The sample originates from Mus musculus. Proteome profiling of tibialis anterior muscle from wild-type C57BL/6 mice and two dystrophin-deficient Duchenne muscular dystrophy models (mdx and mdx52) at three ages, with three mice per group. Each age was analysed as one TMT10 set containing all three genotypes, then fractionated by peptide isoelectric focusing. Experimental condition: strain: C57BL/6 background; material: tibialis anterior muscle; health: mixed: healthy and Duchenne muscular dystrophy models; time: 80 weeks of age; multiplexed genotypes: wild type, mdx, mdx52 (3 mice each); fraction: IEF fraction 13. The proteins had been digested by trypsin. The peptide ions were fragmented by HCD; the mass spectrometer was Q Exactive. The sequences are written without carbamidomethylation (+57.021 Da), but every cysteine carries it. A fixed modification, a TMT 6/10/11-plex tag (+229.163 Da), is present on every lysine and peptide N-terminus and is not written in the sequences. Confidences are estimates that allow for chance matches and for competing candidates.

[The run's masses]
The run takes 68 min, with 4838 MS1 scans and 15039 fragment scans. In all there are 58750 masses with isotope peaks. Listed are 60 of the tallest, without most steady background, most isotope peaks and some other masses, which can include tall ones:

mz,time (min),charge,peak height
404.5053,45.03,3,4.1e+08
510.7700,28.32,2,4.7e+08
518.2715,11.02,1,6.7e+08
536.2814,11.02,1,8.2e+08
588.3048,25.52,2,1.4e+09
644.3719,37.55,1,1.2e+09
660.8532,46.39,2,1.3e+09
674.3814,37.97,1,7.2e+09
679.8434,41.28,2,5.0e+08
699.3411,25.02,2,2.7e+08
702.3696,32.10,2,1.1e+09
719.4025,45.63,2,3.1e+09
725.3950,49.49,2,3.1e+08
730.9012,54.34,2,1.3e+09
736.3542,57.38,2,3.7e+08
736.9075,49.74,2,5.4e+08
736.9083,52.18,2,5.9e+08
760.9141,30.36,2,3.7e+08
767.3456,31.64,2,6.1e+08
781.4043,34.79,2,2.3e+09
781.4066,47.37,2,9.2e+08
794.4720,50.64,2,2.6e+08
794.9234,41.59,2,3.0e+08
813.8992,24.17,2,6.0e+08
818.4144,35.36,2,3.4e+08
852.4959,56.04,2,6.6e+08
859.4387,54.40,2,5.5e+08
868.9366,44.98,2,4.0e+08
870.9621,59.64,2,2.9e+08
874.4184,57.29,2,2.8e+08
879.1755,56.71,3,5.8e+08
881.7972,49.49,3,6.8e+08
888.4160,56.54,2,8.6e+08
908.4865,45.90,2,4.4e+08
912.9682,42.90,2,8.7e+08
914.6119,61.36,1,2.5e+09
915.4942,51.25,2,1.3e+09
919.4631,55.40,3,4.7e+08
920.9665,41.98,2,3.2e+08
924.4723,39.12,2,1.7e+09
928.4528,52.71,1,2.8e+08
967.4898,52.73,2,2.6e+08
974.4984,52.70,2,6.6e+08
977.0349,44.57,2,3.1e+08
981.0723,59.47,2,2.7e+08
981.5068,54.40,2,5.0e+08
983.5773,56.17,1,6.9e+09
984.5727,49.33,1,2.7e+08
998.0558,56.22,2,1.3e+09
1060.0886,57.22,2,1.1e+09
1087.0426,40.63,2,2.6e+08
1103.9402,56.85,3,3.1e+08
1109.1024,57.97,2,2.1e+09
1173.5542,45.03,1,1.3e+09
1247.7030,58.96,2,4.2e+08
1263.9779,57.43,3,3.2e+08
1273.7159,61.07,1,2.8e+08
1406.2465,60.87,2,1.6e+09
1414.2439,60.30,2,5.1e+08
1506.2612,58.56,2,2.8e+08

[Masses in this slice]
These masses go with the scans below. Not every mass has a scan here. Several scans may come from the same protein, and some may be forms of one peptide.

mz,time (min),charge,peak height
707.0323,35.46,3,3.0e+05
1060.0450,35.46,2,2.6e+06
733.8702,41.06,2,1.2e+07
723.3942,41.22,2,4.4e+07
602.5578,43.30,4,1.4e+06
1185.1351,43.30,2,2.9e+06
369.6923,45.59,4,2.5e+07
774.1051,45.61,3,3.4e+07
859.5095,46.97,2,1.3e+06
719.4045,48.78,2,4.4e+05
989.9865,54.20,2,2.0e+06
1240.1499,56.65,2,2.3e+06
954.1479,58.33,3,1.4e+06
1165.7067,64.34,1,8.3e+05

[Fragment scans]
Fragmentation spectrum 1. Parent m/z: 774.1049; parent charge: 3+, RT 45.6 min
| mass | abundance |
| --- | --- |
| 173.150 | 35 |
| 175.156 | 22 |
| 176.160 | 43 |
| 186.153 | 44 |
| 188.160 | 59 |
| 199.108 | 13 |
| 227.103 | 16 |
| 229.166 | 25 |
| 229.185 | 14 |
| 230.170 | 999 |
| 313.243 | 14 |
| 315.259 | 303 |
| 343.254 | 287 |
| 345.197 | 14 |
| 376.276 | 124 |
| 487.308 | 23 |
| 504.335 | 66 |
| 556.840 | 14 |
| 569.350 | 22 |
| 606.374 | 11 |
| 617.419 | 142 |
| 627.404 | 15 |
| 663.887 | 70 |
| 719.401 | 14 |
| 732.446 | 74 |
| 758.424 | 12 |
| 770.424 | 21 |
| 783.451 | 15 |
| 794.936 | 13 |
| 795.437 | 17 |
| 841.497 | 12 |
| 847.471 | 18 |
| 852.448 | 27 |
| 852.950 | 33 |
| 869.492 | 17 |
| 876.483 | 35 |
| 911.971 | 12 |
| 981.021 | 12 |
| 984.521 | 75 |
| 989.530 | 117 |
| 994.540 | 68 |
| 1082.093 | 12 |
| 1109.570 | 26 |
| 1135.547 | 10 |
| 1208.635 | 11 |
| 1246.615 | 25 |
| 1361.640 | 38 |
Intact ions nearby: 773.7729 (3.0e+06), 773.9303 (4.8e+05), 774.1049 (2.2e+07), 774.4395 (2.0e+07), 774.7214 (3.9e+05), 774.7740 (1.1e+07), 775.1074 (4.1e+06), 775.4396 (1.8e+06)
Peptide: IPEGEKVDFDDIQK [99%]
From: Troponin T, fast skeletal muscle (Tnnt3, Q9QZ47)
Labelled peaks:
  199.108 internal-PE-CO
  227.103 internal-PE
  230.170 cleaved tag
  315.259 a(1)
  343.254 b(1)
  376.276 y(1)
  487.308 y(2)-NH3
  504.335 y(2)
  556.840 b(6)^2+
  569.350 b(3)
  606.374 b(7)^2+
  617.419 y(3)
  663.887 b(8)^2+
  732.446 y(4)
  770.424 internal-PEGEK
  783.451 y(9)^2+
  794.936 b(10)^2+
  795.437 b(10)^2+ isotope
  847.471 y(5)
  852.448 b(11)^2+
  852.950 b(11)^2+ isotope
  869.492 internal-PEGEKV
  876.483 y(11)^2+
  981.021 y(13)-NH3^2+
  989.530 y(13)^2+
  994.540 y(6)
  1109.570 y(7)
  1208.635 y(8)

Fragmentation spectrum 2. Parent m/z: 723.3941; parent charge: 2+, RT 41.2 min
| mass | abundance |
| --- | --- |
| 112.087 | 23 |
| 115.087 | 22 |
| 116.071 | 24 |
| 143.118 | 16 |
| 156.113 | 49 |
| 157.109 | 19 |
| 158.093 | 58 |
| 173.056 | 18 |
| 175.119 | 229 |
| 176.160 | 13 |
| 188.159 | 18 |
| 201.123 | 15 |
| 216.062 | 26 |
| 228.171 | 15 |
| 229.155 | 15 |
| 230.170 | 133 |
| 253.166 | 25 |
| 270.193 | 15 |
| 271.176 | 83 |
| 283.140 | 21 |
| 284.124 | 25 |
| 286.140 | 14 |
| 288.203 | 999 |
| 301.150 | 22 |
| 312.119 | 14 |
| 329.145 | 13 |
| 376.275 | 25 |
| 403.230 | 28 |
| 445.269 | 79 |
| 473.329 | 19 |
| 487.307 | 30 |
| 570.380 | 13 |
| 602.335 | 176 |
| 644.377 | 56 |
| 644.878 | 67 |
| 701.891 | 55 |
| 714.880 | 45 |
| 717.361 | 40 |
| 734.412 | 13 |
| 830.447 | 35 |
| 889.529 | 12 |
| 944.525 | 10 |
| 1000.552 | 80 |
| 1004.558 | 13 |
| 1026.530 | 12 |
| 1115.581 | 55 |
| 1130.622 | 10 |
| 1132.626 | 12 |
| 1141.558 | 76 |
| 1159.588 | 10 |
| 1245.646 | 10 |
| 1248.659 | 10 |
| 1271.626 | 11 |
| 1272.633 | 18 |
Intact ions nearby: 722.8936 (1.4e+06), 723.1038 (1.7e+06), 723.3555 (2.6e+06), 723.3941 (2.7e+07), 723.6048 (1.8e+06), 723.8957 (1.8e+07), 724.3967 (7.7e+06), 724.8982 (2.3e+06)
Peptide: TPRM[Oxidation]TPNDLR [40%]
From: GAS2-like protein 1 (Gas2l1, Q8JZP9), if the peptide is right
Labelled peaks:
  112.087 imm(R-NH3)
  157.109 y(1)-H2O
  158.093 y(1)-NH3
  175.119 y(1)
  230.170 cleaved tag
  270.193 y(2)-H2O
  271.176 y(2)-NH3
  288.203 y(2)
  403.230 y(3)
  714.880 parent-NH3^2+
  1026.530 b(7)-NH3
  1115.581 y(9)
  1141.558 b(8)-NH3

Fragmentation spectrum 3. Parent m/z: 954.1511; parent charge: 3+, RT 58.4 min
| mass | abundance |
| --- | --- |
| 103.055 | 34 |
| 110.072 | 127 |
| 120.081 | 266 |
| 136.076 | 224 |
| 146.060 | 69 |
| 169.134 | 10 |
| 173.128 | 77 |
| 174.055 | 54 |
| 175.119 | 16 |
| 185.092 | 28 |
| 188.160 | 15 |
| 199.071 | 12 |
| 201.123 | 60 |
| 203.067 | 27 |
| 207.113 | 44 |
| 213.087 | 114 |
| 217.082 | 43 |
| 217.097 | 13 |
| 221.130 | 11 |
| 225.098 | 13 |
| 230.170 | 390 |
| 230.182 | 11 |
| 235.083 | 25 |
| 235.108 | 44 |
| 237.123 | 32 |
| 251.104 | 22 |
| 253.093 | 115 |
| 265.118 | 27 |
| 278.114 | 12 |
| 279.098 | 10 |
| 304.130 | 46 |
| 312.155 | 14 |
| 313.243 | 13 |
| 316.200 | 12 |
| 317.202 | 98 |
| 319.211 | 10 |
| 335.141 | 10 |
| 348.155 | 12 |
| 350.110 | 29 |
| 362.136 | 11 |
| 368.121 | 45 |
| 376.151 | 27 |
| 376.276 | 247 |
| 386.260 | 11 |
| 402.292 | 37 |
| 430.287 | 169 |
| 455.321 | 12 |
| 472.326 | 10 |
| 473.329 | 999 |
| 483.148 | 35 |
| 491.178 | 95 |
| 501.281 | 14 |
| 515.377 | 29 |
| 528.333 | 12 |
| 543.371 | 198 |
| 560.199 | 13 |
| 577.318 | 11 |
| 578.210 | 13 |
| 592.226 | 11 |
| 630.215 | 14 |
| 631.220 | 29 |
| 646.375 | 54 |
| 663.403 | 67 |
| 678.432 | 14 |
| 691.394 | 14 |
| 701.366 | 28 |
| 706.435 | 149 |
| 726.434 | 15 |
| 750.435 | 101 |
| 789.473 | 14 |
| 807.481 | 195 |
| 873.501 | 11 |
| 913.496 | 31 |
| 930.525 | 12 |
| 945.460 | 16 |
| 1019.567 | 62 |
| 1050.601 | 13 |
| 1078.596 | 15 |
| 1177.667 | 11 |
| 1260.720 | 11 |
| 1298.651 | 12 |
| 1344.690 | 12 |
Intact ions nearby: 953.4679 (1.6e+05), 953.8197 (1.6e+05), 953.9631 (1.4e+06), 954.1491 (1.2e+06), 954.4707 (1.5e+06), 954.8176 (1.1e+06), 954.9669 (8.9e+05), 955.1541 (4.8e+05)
Peptide: SLIYTPDYDSFSLDTYSW[Trp->Kynurenin]PK [90%]
From: NADP-dependent malic enzyme, mitochondrial (Me3, Q8BMF3)
Labelled peaks:
  120.081 imm(F)
  136.076 imm(Y)
  173.128 internal-SL-CO
  185.092 internal-PD-CO
  199.071 internal-DT-H2O
  201.123 internal-SL
  203.067 internal-DS
  207.113 internal-SF-CO
  213.087 internal-PD
  217.082 internal-DT
  217.097 internal-SF-H2O
  230.170 cleaved tag
  235.108 internal-SF
  237.123 internal-YT-CO
  251.104 internal-YS
  265.118 internal-YT
  278.114 internal-SW[Trp->Kynurenin]
  279.098 internal-DY
  317.202 b(1)
  376.151 internal-PDY
  376.276 y(1)
  402.292 a(2)
  430.287 b(2)
  455.321 y(2)-H2O
  473.329 y(2)
  491.178 internal-PDYD
  515.377 a(3)
  543.371 b(3)
  578.210 internal-PDYDS
  646.375 y(3)-NH3
  663.403 y(3)
  706.435 b(4)
  750.435 y(4)
  789.473 b(5)-H2O
  807.481 b(5)
  913.496 y(5)
  1019.567 b(7)

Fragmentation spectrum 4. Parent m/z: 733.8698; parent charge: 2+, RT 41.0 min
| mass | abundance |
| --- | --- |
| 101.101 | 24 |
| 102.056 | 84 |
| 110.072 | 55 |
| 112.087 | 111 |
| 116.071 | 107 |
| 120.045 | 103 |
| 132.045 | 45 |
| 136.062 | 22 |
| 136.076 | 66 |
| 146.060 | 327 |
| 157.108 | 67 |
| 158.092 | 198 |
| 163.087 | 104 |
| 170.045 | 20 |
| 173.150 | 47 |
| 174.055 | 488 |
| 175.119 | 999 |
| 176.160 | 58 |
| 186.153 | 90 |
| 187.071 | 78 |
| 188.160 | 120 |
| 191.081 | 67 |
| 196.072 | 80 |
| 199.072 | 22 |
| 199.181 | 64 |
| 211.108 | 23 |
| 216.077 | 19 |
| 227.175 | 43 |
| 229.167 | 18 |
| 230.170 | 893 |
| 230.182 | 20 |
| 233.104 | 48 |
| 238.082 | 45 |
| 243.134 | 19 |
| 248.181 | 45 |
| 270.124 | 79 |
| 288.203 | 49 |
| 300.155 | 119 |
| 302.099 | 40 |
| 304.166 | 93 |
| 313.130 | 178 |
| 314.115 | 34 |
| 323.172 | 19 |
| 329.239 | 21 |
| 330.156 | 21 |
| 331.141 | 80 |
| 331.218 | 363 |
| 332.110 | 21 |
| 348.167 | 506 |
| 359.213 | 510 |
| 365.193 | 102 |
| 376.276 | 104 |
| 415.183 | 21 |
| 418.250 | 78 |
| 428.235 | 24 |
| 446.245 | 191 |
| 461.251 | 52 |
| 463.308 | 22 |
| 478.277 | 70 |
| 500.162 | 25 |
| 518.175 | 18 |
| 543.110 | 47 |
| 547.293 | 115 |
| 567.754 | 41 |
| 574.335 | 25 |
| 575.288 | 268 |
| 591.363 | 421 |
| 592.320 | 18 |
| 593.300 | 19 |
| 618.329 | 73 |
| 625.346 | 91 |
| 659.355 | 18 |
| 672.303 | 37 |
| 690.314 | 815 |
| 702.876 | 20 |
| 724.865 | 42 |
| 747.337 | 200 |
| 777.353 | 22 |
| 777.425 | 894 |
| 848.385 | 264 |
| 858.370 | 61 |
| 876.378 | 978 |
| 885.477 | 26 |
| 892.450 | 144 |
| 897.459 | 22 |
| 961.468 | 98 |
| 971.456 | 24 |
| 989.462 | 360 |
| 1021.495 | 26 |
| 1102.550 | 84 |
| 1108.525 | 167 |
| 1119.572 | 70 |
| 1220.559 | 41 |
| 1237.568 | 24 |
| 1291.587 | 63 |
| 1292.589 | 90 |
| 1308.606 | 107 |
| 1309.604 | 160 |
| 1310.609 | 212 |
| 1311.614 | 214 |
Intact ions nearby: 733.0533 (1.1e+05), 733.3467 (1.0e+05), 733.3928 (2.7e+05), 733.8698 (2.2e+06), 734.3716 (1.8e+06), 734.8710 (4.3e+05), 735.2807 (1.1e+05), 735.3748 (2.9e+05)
Peptide: ESEDGELLW[Trp->Kynurenin]R [90%]
From: Regulator of microtubule dynamics protein 1 (Rmdn1, Q9DCV4)
Labelled peaks:
  102.056 imm(E)
  112.087 imm(R-NH3)
  157.108 y(1)-H2O
  158.092 y(1)-NH3
  175.119 y(1)
  187.071 internal-GE
  199.181 internal-LL-CO
  227.175 internal-LL
  230.170 cleaved tag
  243.134 internal-EL
  300.155 internal-GEL
  302.099 internal-EDG
  304.166 internal-LW[Trp->Kynurenin]
  331.218 a(1)
  332.110 internal-SED
  348.167 y(2)-NH3
  359.213 b(1)
  365.193 y(2)
  415.183 internal-DGEL
  418.250 a(2)
  428.235 b(2)-H2O
  446.245 b(2)
  461.251 y(3)-NH3
  478.277 y(3)
  547.293 a(3)
  574.335 y(4)-NH3
  575.288 b(3)
  591.363 y(4)
  672.303 b(4)-H2O
  690.314 b(4)
  724.865 parent-H2O^2+
  747.337 b(5)
  777.425 y(6)
  848.385 a(6)
  858.370 b(6)-H2O
  876.378 b(6)
  892.450 y(7)
  961.468 a(7)
  971.456 b(7)-H2O
  989.462 b(7)
  1021.495 y(8)
  1102.550 b(8)
  1108.525 y(9)

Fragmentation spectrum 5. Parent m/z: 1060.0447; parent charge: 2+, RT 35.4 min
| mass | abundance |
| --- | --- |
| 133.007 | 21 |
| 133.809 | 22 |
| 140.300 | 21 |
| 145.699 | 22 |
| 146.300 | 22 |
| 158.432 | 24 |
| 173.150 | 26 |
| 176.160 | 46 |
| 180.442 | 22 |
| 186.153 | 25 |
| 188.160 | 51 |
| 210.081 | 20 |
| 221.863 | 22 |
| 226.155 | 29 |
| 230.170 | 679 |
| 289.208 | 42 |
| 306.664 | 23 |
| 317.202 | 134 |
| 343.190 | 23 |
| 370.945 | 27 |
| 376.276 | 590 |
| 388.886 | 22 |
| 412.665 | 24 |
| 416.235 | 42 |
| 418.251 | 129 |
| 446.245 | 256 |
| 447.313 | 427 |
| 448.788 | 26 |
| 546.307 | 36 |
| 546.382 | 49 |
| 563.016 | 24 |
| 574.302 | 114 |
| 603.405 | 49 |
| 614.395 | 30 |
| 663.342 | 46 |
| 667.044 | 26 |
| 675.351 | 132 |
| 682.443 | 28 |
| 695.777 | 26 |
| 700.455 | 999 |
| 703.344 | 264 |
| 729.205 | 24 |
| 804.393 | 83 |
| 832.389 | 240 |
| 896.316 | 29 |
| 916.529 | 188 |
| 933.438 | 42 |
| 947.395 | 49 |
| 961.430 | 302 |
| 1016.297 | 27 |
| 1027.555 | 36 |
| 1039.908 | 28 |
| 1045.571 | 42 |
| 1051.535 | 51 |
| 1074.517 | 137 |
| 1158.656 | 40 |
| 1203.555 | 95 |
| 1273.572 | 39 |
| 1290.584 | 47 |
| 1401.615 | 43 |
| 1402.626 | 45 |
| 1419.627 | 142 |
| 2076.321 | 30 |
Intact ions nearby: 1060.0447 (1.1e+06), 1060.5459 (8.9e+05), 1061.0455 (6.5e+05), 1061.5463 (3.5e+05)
Peptide: SEQEEELESEPGVAK [99%]
From: Mitochondrial transcription rescue factor 1 (Mtres1, Q9CQF4)
Labelled peaks:
  230.170 cleaved tag
  289.208 a(1)
  317.202 b(1)
  376.276 y(1)
  418.251 a(2)
  446.245 b(2)
  447.313 y(2)
  546.307 a(3)
  546.382 y(3)
  574.302 b(3)
  603.405 y(4)
  675.351 a(4)
  700.455 y(5)
  703.344 b(4)
  804.393 a(5)
  832.389 b(5)
  916.529 y(7)
  933.438 a(6)
  961.430 b(6)
  1027.555 y(8)-H2O
  1045.571 y(8)
  1051.535 parent-NH3^2+
  1074.517 b(7)
  1158.656 y(9)
  1203.555 b(8)
  1273.572 b(9)-NH3
  1290.584 b(9)
  1401.615 b(10)-H2O
  1402.626 b(10)-H2O isotope
  1419.627 b(10)

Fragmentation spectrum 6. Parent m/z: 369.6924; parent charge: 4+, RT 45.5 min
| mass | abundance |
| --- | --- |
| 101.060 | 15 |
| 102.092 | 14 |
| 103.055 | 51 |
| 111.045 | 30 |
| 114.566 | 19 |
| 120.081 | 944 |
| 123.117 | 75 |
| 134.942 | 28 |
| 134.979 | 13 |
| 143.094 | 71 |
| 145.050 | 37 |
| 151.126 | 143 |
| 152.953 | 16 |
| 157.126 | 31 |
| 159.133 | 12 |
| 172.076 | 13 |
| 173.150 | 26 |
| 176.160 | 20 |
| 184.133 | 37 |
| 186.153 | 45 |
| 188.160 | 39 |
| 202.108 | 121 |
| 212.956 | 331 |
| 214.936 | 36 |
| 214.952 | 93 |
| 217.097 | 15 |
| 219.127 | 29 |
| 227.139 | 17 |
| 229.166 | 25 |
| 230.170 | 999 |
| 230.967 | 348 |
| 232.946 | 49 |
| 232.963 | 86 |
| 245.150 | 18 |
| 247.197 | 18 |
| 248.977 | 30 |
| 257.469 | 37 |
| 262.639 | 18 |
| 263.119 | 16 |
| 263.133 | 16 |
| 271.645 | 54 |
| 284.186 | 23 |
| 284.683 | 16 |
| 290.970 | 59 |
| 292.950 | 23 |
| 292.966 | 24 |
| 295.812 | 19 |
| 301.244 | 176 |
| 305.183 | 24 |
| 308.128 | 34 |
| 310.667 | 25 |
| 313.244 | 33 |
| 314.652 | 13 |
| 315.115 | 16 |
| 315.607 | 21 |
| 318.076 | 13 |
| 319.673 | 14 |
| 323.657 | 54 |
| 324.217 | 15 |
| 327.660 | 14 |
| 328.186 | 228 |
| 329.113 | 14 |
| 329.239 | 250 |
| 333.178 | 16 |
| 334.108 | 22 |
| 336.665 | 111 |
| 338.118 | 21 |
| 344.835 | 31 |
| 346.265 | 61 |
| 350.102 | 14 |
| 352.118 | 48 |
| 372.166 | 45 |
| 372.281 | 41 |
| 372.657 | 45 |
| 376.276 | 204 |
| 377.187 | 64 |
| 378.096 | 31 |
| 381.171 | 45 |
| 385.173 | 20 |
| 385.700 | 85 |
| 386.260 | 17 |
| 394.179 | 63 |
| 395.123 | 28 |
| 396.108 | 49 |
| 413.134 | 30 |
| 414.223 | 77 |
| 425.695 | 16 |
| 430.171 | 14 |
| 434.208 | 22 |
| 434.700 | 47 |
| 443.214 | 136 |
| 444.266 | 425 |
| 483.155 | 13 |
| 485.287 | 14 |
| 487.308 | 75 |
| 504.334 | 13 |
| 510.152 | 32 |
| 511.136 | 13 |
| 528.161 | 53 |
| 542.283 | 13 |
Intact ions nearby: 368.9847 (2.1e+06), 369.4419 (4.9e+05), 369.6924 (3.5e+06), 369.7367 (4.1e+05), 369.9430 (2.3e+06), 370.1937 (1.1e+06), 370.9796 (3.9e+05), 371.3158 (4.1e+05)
Peptide: unassigned

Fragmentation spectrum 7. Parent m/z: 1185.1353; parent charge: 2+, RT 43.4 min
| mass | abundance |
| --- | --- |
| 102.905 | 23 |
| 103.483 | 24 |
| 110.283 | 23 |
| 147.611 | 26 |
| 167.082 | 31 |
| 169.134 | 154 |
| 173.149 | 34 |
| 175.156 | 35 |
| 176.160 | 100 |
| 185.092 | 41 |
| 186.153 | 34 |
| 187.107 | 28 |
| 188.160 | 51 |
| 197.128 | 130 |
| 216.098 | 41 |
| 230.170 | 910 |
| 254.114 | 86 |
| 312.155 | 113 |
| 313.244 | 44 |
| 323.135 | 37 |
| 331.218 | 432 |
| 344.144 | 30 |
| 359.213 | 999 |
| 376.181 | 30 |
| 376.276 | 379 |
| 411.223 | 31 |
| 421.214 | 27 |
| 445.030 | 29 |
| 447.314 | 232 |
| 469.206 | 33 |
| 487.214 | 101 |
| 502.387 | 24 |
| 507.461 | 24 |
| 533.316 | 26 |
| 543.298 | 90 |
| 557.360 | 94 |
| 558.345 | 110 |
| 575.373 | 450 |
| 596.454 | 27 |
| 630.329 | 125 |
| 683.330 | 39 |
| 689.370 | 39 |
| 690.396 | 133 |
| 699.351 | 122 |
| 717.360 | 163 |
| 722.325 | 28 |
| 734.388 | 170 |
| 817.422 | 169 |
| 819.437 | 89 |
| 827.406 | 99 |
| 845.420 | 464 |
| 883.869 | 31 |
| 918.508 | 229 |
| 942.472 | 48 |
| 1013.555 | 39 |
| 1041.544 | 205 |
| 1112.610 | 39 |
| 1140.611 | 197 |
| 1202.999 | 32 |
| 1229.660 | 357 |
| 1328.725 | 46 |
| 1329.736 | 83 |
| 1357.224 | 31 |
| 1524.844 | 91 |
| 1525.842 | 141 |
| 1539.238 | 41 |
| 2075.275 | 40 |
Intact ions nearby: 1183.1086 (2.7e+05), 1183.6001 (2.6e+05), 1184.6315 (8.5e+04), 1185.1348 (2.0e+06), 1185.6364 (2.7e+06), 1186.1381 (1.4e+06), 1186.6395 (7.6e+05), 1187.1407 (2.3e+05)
Peptide: EPSSSQPVVPVDVEDQAK [99%]
From: Pre-B-cell leukemia transcription factor-interacting protein 1 (Pbxip1, Q3TVI8)
Labelled peaks:
  167.082 internal-PS-H2O
  169.134 internal-PV-CO
  185.092 internal-PS
  197.128 internal-PV
  216.098 internal-SQ
  230.170 cleaved tag
  312.155 internal-PVD
  331.218 a(1)
  344.144 internal-DVE
  359.213 b(1)
  376.276 y(1)
  411.223 internal-VPVD
  447.314 y(2)
  487.214 internal-PSSSQ
  543.298 b(3)
  557.360 y(3)-H2O
  558.345 y(3)-NH3
  575.373 y(3)
  630.329 b(4)
  689.370 a(5)
  690.396 y(4)
  699.351 b(5)-H2O
  717.360 b(5)
  817.422 a(6)
  819.437 y(5)
  827.406 b(6)-H2O
  845.420 b(6)
  918.508 y(6)
  942.472 b(7)
  1041.544 b(8)
  1112.610 a(9)
  1140.611 b(9)
  1229.660 y(9)
  1328.725 y(10)
  1524.844 y(12)
  1525.842 y(12) isotope

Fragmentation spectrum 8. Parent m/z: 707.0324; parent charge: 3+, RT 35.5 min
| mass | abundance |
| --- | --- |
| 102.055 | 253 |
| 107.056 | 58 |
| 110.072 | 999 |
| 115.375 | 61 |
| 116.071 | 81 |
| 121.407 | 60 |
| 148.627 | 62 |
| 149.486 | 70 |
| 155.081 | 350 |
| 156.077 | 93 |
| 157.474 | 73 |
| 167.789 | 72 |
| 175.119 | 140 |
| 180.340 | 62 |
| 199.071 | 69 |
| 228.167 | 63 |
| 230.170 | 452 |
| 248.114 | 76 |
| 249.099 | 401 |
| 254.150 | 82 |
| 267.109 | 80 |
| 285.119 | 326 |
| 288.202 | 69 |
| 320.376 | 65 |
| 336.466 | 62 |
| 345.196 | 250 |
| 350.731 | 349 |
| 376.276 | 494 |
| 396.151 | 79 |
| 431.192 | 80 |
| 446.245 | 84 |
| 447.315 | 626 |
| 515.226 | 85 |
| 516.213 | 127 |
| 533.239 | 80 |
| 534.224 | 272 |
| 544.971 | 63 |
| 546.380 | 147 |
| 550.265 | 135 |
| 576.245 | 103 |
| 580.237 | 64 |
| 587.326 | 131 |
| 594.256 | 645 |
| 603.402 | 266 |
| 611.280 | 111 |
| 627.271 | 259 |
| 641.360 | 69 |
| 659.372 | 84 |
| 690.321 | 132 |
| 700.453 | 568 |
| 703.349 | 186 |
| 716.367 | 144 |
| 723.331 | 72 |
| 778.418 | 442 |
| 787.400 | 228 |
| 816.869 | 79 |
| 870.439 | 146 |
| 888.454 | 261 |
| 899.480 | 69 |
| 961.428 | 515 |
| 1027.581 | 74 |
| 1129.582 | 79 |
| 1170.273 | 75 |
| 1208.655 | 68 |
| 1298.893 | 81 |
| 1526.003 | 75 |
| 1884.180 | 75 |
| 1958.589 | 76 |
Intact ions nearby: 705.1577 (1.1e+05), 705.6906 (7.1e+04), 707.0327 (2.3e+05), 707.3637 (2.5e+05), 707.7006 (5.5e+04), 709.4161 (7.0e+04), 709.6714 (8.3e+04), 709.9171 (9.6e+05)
The same neutral mass as scan 5, in a different charge state and at about the same time. Recurring here: scan 5's b(2), b(4), b(6), y(1), y(2), y(3), y(4) and y(5).
Peptide: SEQEEELESEPGVAK [99%]
From: Mitochondrial transcription rescue factor 1 (Mtres1, Q9CQF4)
Labelled peaks:
  102.055 imm(E)
  230.170 cleaved tag
  254.150 internal-PGV
  350.731 y(5)^2+
  376.276 y(1)
  446.245 b(2)
  447.315 y(2)
  546.380 y(3)
  603.402 y(4)
  700.453 y(5)
  703.349 b(4)
  961.428 b(6)

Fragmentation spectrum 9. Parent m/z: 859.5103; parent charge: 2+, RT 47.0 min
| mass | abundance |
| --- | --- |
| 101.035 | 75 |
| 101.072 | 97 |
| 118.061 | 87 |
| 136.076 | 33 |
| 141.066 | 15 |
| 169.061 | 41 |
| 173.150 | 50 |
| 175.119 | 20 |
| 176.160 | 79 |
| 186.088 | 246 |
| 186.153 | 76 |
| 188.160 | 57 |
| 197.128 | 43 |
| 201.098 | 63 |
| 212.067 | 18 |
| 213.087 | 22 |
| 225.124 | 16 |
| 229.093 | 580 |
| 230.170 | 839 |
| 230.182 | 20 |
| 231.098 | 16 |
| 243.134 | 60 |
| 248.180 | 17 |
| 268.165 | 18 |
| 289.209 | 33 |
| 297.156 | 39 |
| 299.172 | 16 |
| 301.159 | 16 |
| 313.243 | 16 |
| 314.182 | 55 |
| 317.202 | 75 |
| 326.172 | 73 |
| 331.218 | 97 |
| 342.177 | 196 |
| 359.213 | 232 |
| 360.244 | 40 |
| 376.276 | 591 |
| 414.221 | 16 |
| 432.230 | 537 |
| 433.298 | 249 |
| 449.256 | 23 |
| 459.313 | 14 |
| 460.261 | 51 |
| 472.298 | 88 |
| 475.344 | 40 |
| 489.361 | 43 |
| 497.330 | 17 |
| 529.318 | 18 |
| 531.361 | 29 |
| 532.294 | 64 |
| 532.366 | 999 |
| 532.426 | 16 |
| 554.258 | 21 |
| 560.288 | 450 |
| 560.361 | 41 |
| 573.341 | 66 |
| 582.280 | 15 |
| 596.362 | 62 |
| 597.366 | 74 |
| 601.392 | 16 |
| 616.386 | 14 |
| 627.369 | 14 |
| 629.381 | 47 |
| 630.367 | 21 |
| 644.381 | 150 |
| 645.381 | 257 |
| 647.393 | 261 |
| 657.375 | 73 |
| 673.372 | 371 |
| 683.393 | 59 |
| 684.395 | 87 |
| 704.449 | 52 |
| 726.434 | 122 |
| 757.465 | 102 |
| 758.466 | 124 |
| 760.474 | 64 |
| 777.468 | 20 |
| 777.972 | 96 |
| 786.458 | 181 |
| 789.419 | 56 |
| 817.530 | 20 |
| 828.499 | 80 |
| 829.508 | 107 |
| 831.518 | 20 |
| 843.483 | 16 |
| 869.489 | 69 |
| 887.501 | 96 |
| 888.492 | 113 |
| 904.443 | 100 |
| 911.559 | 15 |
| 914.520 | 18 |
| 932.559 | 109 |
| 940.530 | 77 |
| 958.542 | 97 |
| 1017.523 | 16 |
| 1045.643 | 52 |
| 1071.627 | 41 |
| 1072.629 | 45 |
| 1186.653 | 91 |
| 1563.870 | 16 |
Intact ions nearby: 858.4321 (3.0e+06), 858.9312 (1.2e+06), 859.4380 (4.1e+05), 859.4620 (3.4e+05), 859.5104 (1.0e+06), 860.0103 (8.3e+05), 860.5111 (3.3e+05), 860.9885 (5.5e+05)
Peptide: SDQIITAIN[Deamidated]GVK [99%]
From: Polyribonucleotide nucleotidyltransferase 1, mitochondrial (Pnpt1, Q8K1R3)
Labelled peaks:
  101.072 imm(Q)
  230.170 cleaved tag
  289.209 a(1)
  317.202 b(1)
  376.276 y(1)
  414.221 b(2)-H2O
  432.230 b(2)
  475.344 y(2)
  532.294 a(3)
  532.366 y(3)
  560.288 b(3)
  629.381 y(4)-H2O
  630.367 y(4)-NH3
  645.381 a(4)
  647.393 y(4)
  673.372 b(4)
  758.466 a(5)
  760.474 y(5)
  786.458 b(5)
  831.518 y(6)
  869.489 b(6)-H2O
  887.501 b(6)
  932.559 y(7)
  940.530 b(7)-H2O
  958.542 b(7)
  1045.643 y(8)
  1071.627 b(8)
  1072.629 b(8) isotope
  1186.653 b(9)

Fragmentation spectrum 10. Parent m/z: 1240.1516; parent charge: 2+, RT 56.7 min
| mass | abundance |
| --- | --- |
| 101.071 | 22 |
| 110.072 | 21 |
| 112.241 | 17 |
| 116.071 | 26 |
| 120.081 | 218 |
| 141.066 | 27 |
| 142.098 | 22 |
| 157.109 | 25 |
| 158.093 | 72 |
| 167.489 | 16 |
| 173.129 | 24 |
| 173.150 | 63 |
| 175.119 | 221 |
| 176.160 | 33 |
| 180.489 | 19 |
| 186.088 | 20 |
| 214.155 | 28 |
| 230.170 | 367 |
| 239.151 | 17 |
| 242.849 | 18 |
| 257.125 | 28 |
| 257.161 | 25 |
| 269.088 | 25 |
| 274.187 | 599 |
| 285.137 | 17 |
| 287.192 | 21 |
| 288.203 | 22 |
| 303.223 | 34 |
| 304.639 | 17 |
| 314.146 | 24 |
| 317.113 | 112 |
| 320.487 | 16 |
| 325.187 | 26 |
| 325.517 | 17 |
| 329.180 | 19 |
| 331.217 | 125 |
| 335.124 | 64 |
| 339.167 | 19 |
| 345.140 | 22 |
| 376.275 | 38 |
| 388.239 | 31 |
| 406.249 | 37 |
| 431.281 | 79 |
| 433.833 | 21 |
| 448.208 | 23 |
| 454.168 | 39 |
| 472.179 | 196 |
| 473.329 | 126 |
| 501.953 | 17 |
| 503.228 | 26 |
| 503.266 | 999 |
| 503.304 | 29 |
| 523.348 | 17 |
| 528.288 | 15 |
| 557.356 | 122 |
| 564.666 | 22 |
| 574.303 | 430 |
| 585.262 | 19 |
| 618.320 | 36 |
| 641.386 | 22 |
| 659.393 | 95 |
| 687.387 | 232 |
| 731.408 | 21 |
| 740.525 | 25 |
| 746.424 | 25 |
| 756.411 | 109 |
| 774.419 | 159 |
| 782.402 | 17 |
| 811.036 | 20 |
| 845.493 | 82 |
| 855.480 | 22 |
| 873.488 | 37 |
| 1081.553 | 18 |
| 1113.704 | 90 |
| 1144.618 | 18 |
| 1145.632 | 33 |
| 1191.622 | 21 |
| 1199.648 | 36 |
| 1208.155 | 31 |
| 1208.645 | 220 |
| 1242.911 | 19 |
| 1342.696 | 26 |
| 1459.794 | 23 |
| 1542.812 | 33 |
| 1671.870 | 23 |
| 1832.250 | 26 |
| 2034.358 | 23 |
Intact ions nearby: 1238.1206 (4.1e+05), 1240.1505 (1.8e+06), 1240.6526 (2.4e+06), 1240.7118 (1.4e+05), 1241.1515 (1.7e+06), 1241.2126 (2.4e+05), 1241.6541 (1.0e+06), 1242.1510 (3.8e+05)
Peptide: TGDAISVM[Oxidation]SEVAQTLLTQDVR [99%]
From: 1-acyl-sn-glycerol-3-phosphate acyltransferase alpha (Agpat1, O35083)
Labelled peaks:
  101.071 imm(Q)
  157.109 y(1)-H2O
  158.093 y(1)-NH3
  175.119 y(1)
  230.170 cleaved tag
  257.161 y(2)-NH3
  274.187 y(2)
  303.223 a(1)
  331.217 b(1)
  345.140 internal-TQD
  388.239 b(2)
  503.266 b(3)
  574.303 b(4)
  618.320 y(5)
  659.393 a(5)
  687.387 b(5)
  731.408 y(6)
  746.424 a(6)
  756.411 b(6)-H2O
  774.419 b(6)
  845.493 a(7)
  855.480 b(7)-H2O
  873.488 b(7)
  1208.155 parent-CH4SO^2+
  1542.812 y(14)-CH4SO

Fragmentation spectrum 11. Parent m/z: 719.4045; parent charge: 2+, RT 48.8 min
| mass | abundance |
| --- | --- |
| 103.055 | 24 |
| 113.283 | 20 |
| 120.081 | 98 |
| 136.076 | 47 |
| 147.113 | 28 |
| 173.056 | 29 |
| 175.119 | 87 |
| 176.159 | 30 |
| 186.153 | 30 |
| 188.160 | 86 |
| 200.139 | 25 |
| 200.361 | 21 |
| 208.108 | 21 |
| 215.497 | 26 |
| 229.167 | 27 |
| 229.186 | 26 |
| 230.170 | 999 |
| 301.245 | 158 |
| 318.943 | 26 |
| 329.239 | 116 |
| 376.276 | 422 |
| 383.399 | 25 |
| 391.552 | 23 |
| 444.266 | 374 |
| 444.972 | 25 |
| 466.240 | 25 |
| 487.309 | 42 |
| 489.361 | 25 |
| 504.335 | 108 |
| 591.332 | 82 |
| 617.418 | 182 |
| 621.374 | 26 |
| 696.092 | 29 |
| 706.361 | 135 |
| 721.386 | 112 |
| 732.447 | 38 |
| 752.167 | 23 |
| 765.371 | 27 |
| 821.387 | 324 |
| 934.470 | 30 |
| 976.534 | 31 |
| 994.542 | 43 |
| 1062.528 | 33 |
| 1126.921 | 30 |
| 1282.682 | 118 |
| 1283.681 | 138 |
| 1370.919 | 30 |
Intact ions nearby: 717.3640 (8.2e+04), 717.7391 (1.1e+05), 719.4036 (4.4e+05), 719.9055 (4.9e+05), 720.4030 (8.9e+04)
Compared with scan 1, the neutral mass is about 882.50 Da lighter. Recurring here: scan 1's y(1), y(2), y(3), y(4) and y(6).
Peptide: VDFDDIQK [99%]
From: Troponin T, fast skeletal muscle (Tnnt3, Q9QZ47)
Labelled peaks:
  120.081 imm(F)
  230.170 cleaved tag
  301.245 a(1)
  329.239 b(1)
  376.276 y(1)
  444.266 b(2)
  487.309 y(2)-NH3
  504.335 y(2)
  591.332 b(3)
  617.418 y(3)
  706.361 b(4)
  732.447 y(4)
  821.387 b(5)
  934.470 b(6)
  976.534 y(6)-H2O
  994.542 y(6)
  1062.528 b(7)

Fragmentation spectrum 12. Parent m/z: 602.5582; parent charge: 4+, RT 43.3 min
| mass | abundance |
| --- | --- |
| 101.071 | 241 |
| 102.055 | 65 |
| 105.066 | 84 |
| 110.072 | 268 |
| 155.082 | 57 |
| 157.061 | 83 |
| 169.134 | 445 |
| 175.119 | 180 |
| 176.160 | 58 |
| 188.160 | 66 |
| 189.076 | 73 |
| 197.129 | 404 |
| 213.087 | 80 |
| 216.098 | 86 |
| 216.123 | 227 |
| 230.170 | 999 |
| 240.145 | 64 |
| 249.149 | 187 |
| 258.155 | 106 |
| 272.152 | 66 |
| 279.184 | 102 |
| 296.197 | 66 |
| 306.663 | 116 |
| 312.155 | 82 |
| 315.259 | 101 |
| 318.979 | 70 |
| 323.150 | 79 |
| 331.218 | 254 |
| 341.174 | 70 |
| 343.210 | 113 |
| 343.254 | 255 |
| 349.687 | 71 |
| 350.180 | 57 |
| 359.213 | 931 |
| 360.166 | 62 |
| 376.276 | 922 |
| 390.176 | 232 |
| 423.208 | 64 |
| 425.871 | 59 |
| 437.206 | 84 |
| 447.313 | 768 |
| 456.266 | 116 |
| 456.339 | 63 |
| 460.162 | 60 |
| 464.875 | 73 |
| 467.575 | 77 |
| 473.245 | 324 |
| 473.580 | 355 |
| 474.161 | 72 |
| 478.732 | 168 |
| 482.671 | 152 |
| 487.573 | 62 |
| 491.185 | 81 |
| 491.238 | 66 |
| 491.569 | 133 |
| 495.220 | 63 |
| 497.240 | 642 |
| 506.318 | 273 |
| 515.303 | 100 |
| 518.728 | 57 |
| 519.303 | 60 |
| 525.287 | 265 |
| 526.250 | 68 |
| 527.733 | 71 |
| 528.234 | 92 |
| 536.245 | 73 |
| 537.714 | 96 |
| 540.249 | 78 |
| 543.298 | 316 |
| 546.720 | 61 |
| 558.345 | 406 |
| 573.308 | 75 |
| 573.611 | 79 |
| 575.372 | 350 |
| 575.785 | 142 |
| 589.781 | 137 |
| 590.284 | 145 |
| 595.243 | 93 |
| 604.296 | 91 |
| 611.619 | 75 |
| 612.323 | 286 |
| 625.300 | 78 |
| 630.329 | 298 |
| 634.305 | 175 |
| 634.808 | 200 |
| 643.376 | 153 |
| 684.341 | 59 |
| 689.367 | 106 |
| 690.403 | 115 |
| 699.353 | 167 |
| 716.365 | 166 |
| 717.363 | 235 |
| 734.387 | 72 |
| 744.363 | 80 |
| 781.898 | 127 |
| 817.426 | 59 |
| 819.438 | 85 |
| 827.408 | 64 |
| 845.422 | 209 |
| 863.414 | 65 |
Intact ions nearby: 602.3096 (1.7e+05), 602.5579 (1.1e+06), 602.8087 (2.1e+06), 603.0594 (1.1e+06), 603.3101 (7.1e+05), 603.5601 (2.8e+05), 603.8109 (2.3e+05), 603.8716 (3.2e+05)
Relative to scan 7, this peptide measures about 37.95 Da heavier. Recurring here: that scan's b(3), b(4), b(5), b(6), y(1), y(2), y(3) and y(4).
Peptide: EPSSSQPVVPVDVEDQAK + a calcium ion in place of two protons (+37.947 Da) (site open) [90%]
From: Pre-B-cell leukemia transcription factor-interacting protein 1 (Pbxip1, Q3TVI8)
Labelled peaks:
  101.071 imm(Q)
  102.055 imm(E)
  230.170 cleaved tag
  296.197 internal-PVV
  312.155 internal-PVD
  331.218 a(1)
  359.213 b(1)
  376.276 y(1)
  447.313 y(2)
  456.266 b(2)
  478.732 y(6)^2+
  515.303 a(3)
  525.287 b(3)-H2O
  527.733 y(7)-NH3^2+
  528.234 y(7)-NH3^2+ isotope
  536.245 y(7)^2+
  543.298 b(3)
  558.345 y(3)-NH3
  575.372 y(3)
  612.323 b(4)-H2O
  625.300 y(9)-H2O^2+
  630.329 b(4)
  634.305 y(9)^2+
  634.808 y(9)^2+ isotope
  689.367 a(5)
  690.403 y(4)
  699.353 b(5)-H2O
  717.363 b(5)
  781.898 y(12)^2+
  817.426 a(6)
  827.408 b(6)-H2O
  845.422 b(6)

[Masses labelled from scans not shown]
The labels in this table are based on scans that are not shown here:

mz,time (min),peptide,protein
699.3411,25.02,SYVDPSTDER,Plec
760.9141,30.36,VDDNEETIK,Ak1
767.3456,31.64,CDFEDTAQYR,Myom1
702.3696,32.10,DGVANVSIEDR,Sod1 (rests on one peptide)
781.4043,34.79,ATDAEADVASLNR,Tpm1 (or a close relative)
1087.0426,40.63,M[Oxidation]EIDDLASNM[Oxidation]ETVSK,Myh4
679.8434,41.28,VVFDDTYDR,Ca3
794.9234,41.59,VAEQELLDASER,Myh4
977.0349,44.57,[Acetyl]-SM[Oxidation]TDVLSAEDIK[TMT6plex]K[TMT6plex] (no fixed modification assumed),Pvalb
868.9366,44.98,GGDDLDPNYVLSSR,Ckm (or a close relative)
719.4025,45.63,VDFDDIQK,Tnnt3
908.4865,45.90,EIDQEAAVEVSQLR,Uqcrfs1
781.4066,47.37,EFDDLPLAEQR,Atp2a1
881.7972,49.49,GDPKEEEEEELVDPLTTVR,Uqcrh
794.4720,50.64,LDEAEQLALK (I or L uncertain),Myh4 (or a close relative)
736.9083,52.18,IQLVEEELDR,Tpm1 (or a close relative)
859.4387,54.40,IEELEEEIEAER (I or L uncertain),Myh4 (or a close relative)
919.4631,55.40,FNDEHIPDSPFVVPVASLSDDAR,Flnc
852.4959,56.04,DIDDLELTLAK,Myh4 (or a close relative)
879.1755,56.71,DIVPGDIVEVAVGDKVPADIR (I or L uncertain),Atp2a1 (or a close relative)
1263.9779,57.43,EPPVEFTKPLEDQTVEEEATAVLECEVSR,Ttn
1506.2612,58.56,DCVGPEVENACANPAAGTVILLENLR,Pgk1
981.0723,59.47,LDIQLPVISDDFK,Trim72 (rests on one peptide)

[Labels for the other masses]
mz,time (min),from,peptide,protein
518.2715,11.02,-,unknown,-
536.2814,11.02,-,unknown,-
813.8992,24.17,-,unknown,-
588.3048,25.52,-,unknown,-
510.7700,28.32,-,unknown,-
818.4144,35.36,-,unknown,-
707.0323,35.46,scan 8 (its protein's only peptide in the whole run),SEQEEELESEPGVAK,Mtres1 (rests on one peptide)
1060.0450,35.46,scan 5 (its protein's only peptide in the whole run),SEQEEELESEPGVAK,Mtres1 (rests on one peptide)
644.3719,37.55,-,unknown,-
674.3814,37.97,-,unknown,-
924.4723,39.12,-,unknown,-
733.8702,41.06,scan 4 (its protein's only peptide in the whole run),ESEDGELLW[Trp->Kynurenin]R,Rmdn1 (rests on one peptide)
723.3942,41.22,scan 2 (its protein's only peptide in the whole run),TPRM[Oxidation]TPNDLR (only a guess),"Gas2l1, if the peptide is right (rests on one peptide)"
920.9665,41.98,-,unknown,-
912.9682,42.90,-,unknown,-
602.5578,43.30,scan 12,EPSSSQPVVPVDVEDQAK + a calcium ion in place of two protons (+37.947 Da) (site open),Pbxip1
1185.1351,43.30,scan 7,EPSSSQPVVPVDVEDQAK,Pbxip1
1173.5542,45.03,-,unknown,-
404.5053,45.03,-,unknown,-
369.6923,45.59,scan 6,unknown,-
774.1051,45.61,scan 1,IPEGEKVDFDDIQK,Tnnt3
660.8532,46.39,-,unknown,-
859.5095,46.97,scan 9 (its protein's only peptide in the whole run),SDQIITAIN[Deamidated]GVK,Pnpt1 (rests on one peptide)
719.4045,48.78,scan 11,VDFDDIQK,Tnnt3
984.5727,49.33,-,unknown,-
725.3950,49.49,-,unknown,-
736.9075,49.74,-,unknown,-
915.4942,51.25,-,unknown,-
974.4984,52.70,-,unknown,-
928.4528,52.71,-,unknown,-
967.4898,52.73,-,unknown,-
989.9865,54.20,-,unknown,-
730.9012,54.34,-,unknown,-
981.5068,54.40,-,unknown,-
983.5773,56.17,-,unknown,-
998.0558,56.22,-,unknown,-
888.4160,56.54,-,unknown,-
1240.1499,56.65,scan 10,TGDAISVM[Oxidation]SEVAQTLLTQDVR,Agpat1
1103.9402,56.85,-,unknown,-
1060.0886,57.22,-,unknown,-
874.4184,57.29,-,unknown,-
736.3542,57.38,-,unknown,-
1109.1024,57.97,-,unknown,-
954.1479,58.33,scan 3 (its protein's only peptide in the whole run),SLIYTPDYDSFSLDTYSW[Trp->Kynurenin]PK,Me3 (rests on one peptide)
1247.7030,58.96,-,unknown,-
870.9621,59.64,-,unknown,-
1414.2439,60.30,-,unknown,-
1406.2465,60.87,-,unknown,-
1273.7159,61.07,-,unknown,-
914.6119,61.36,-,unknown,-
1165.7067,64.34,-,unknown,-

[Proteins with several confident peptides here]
- Scans 1 and 11: 2 peptides of Troponin T, fast skeletal muscle (Tnnt3, Q9QZ47). These scans cover residues 62-75 of its 272 residues.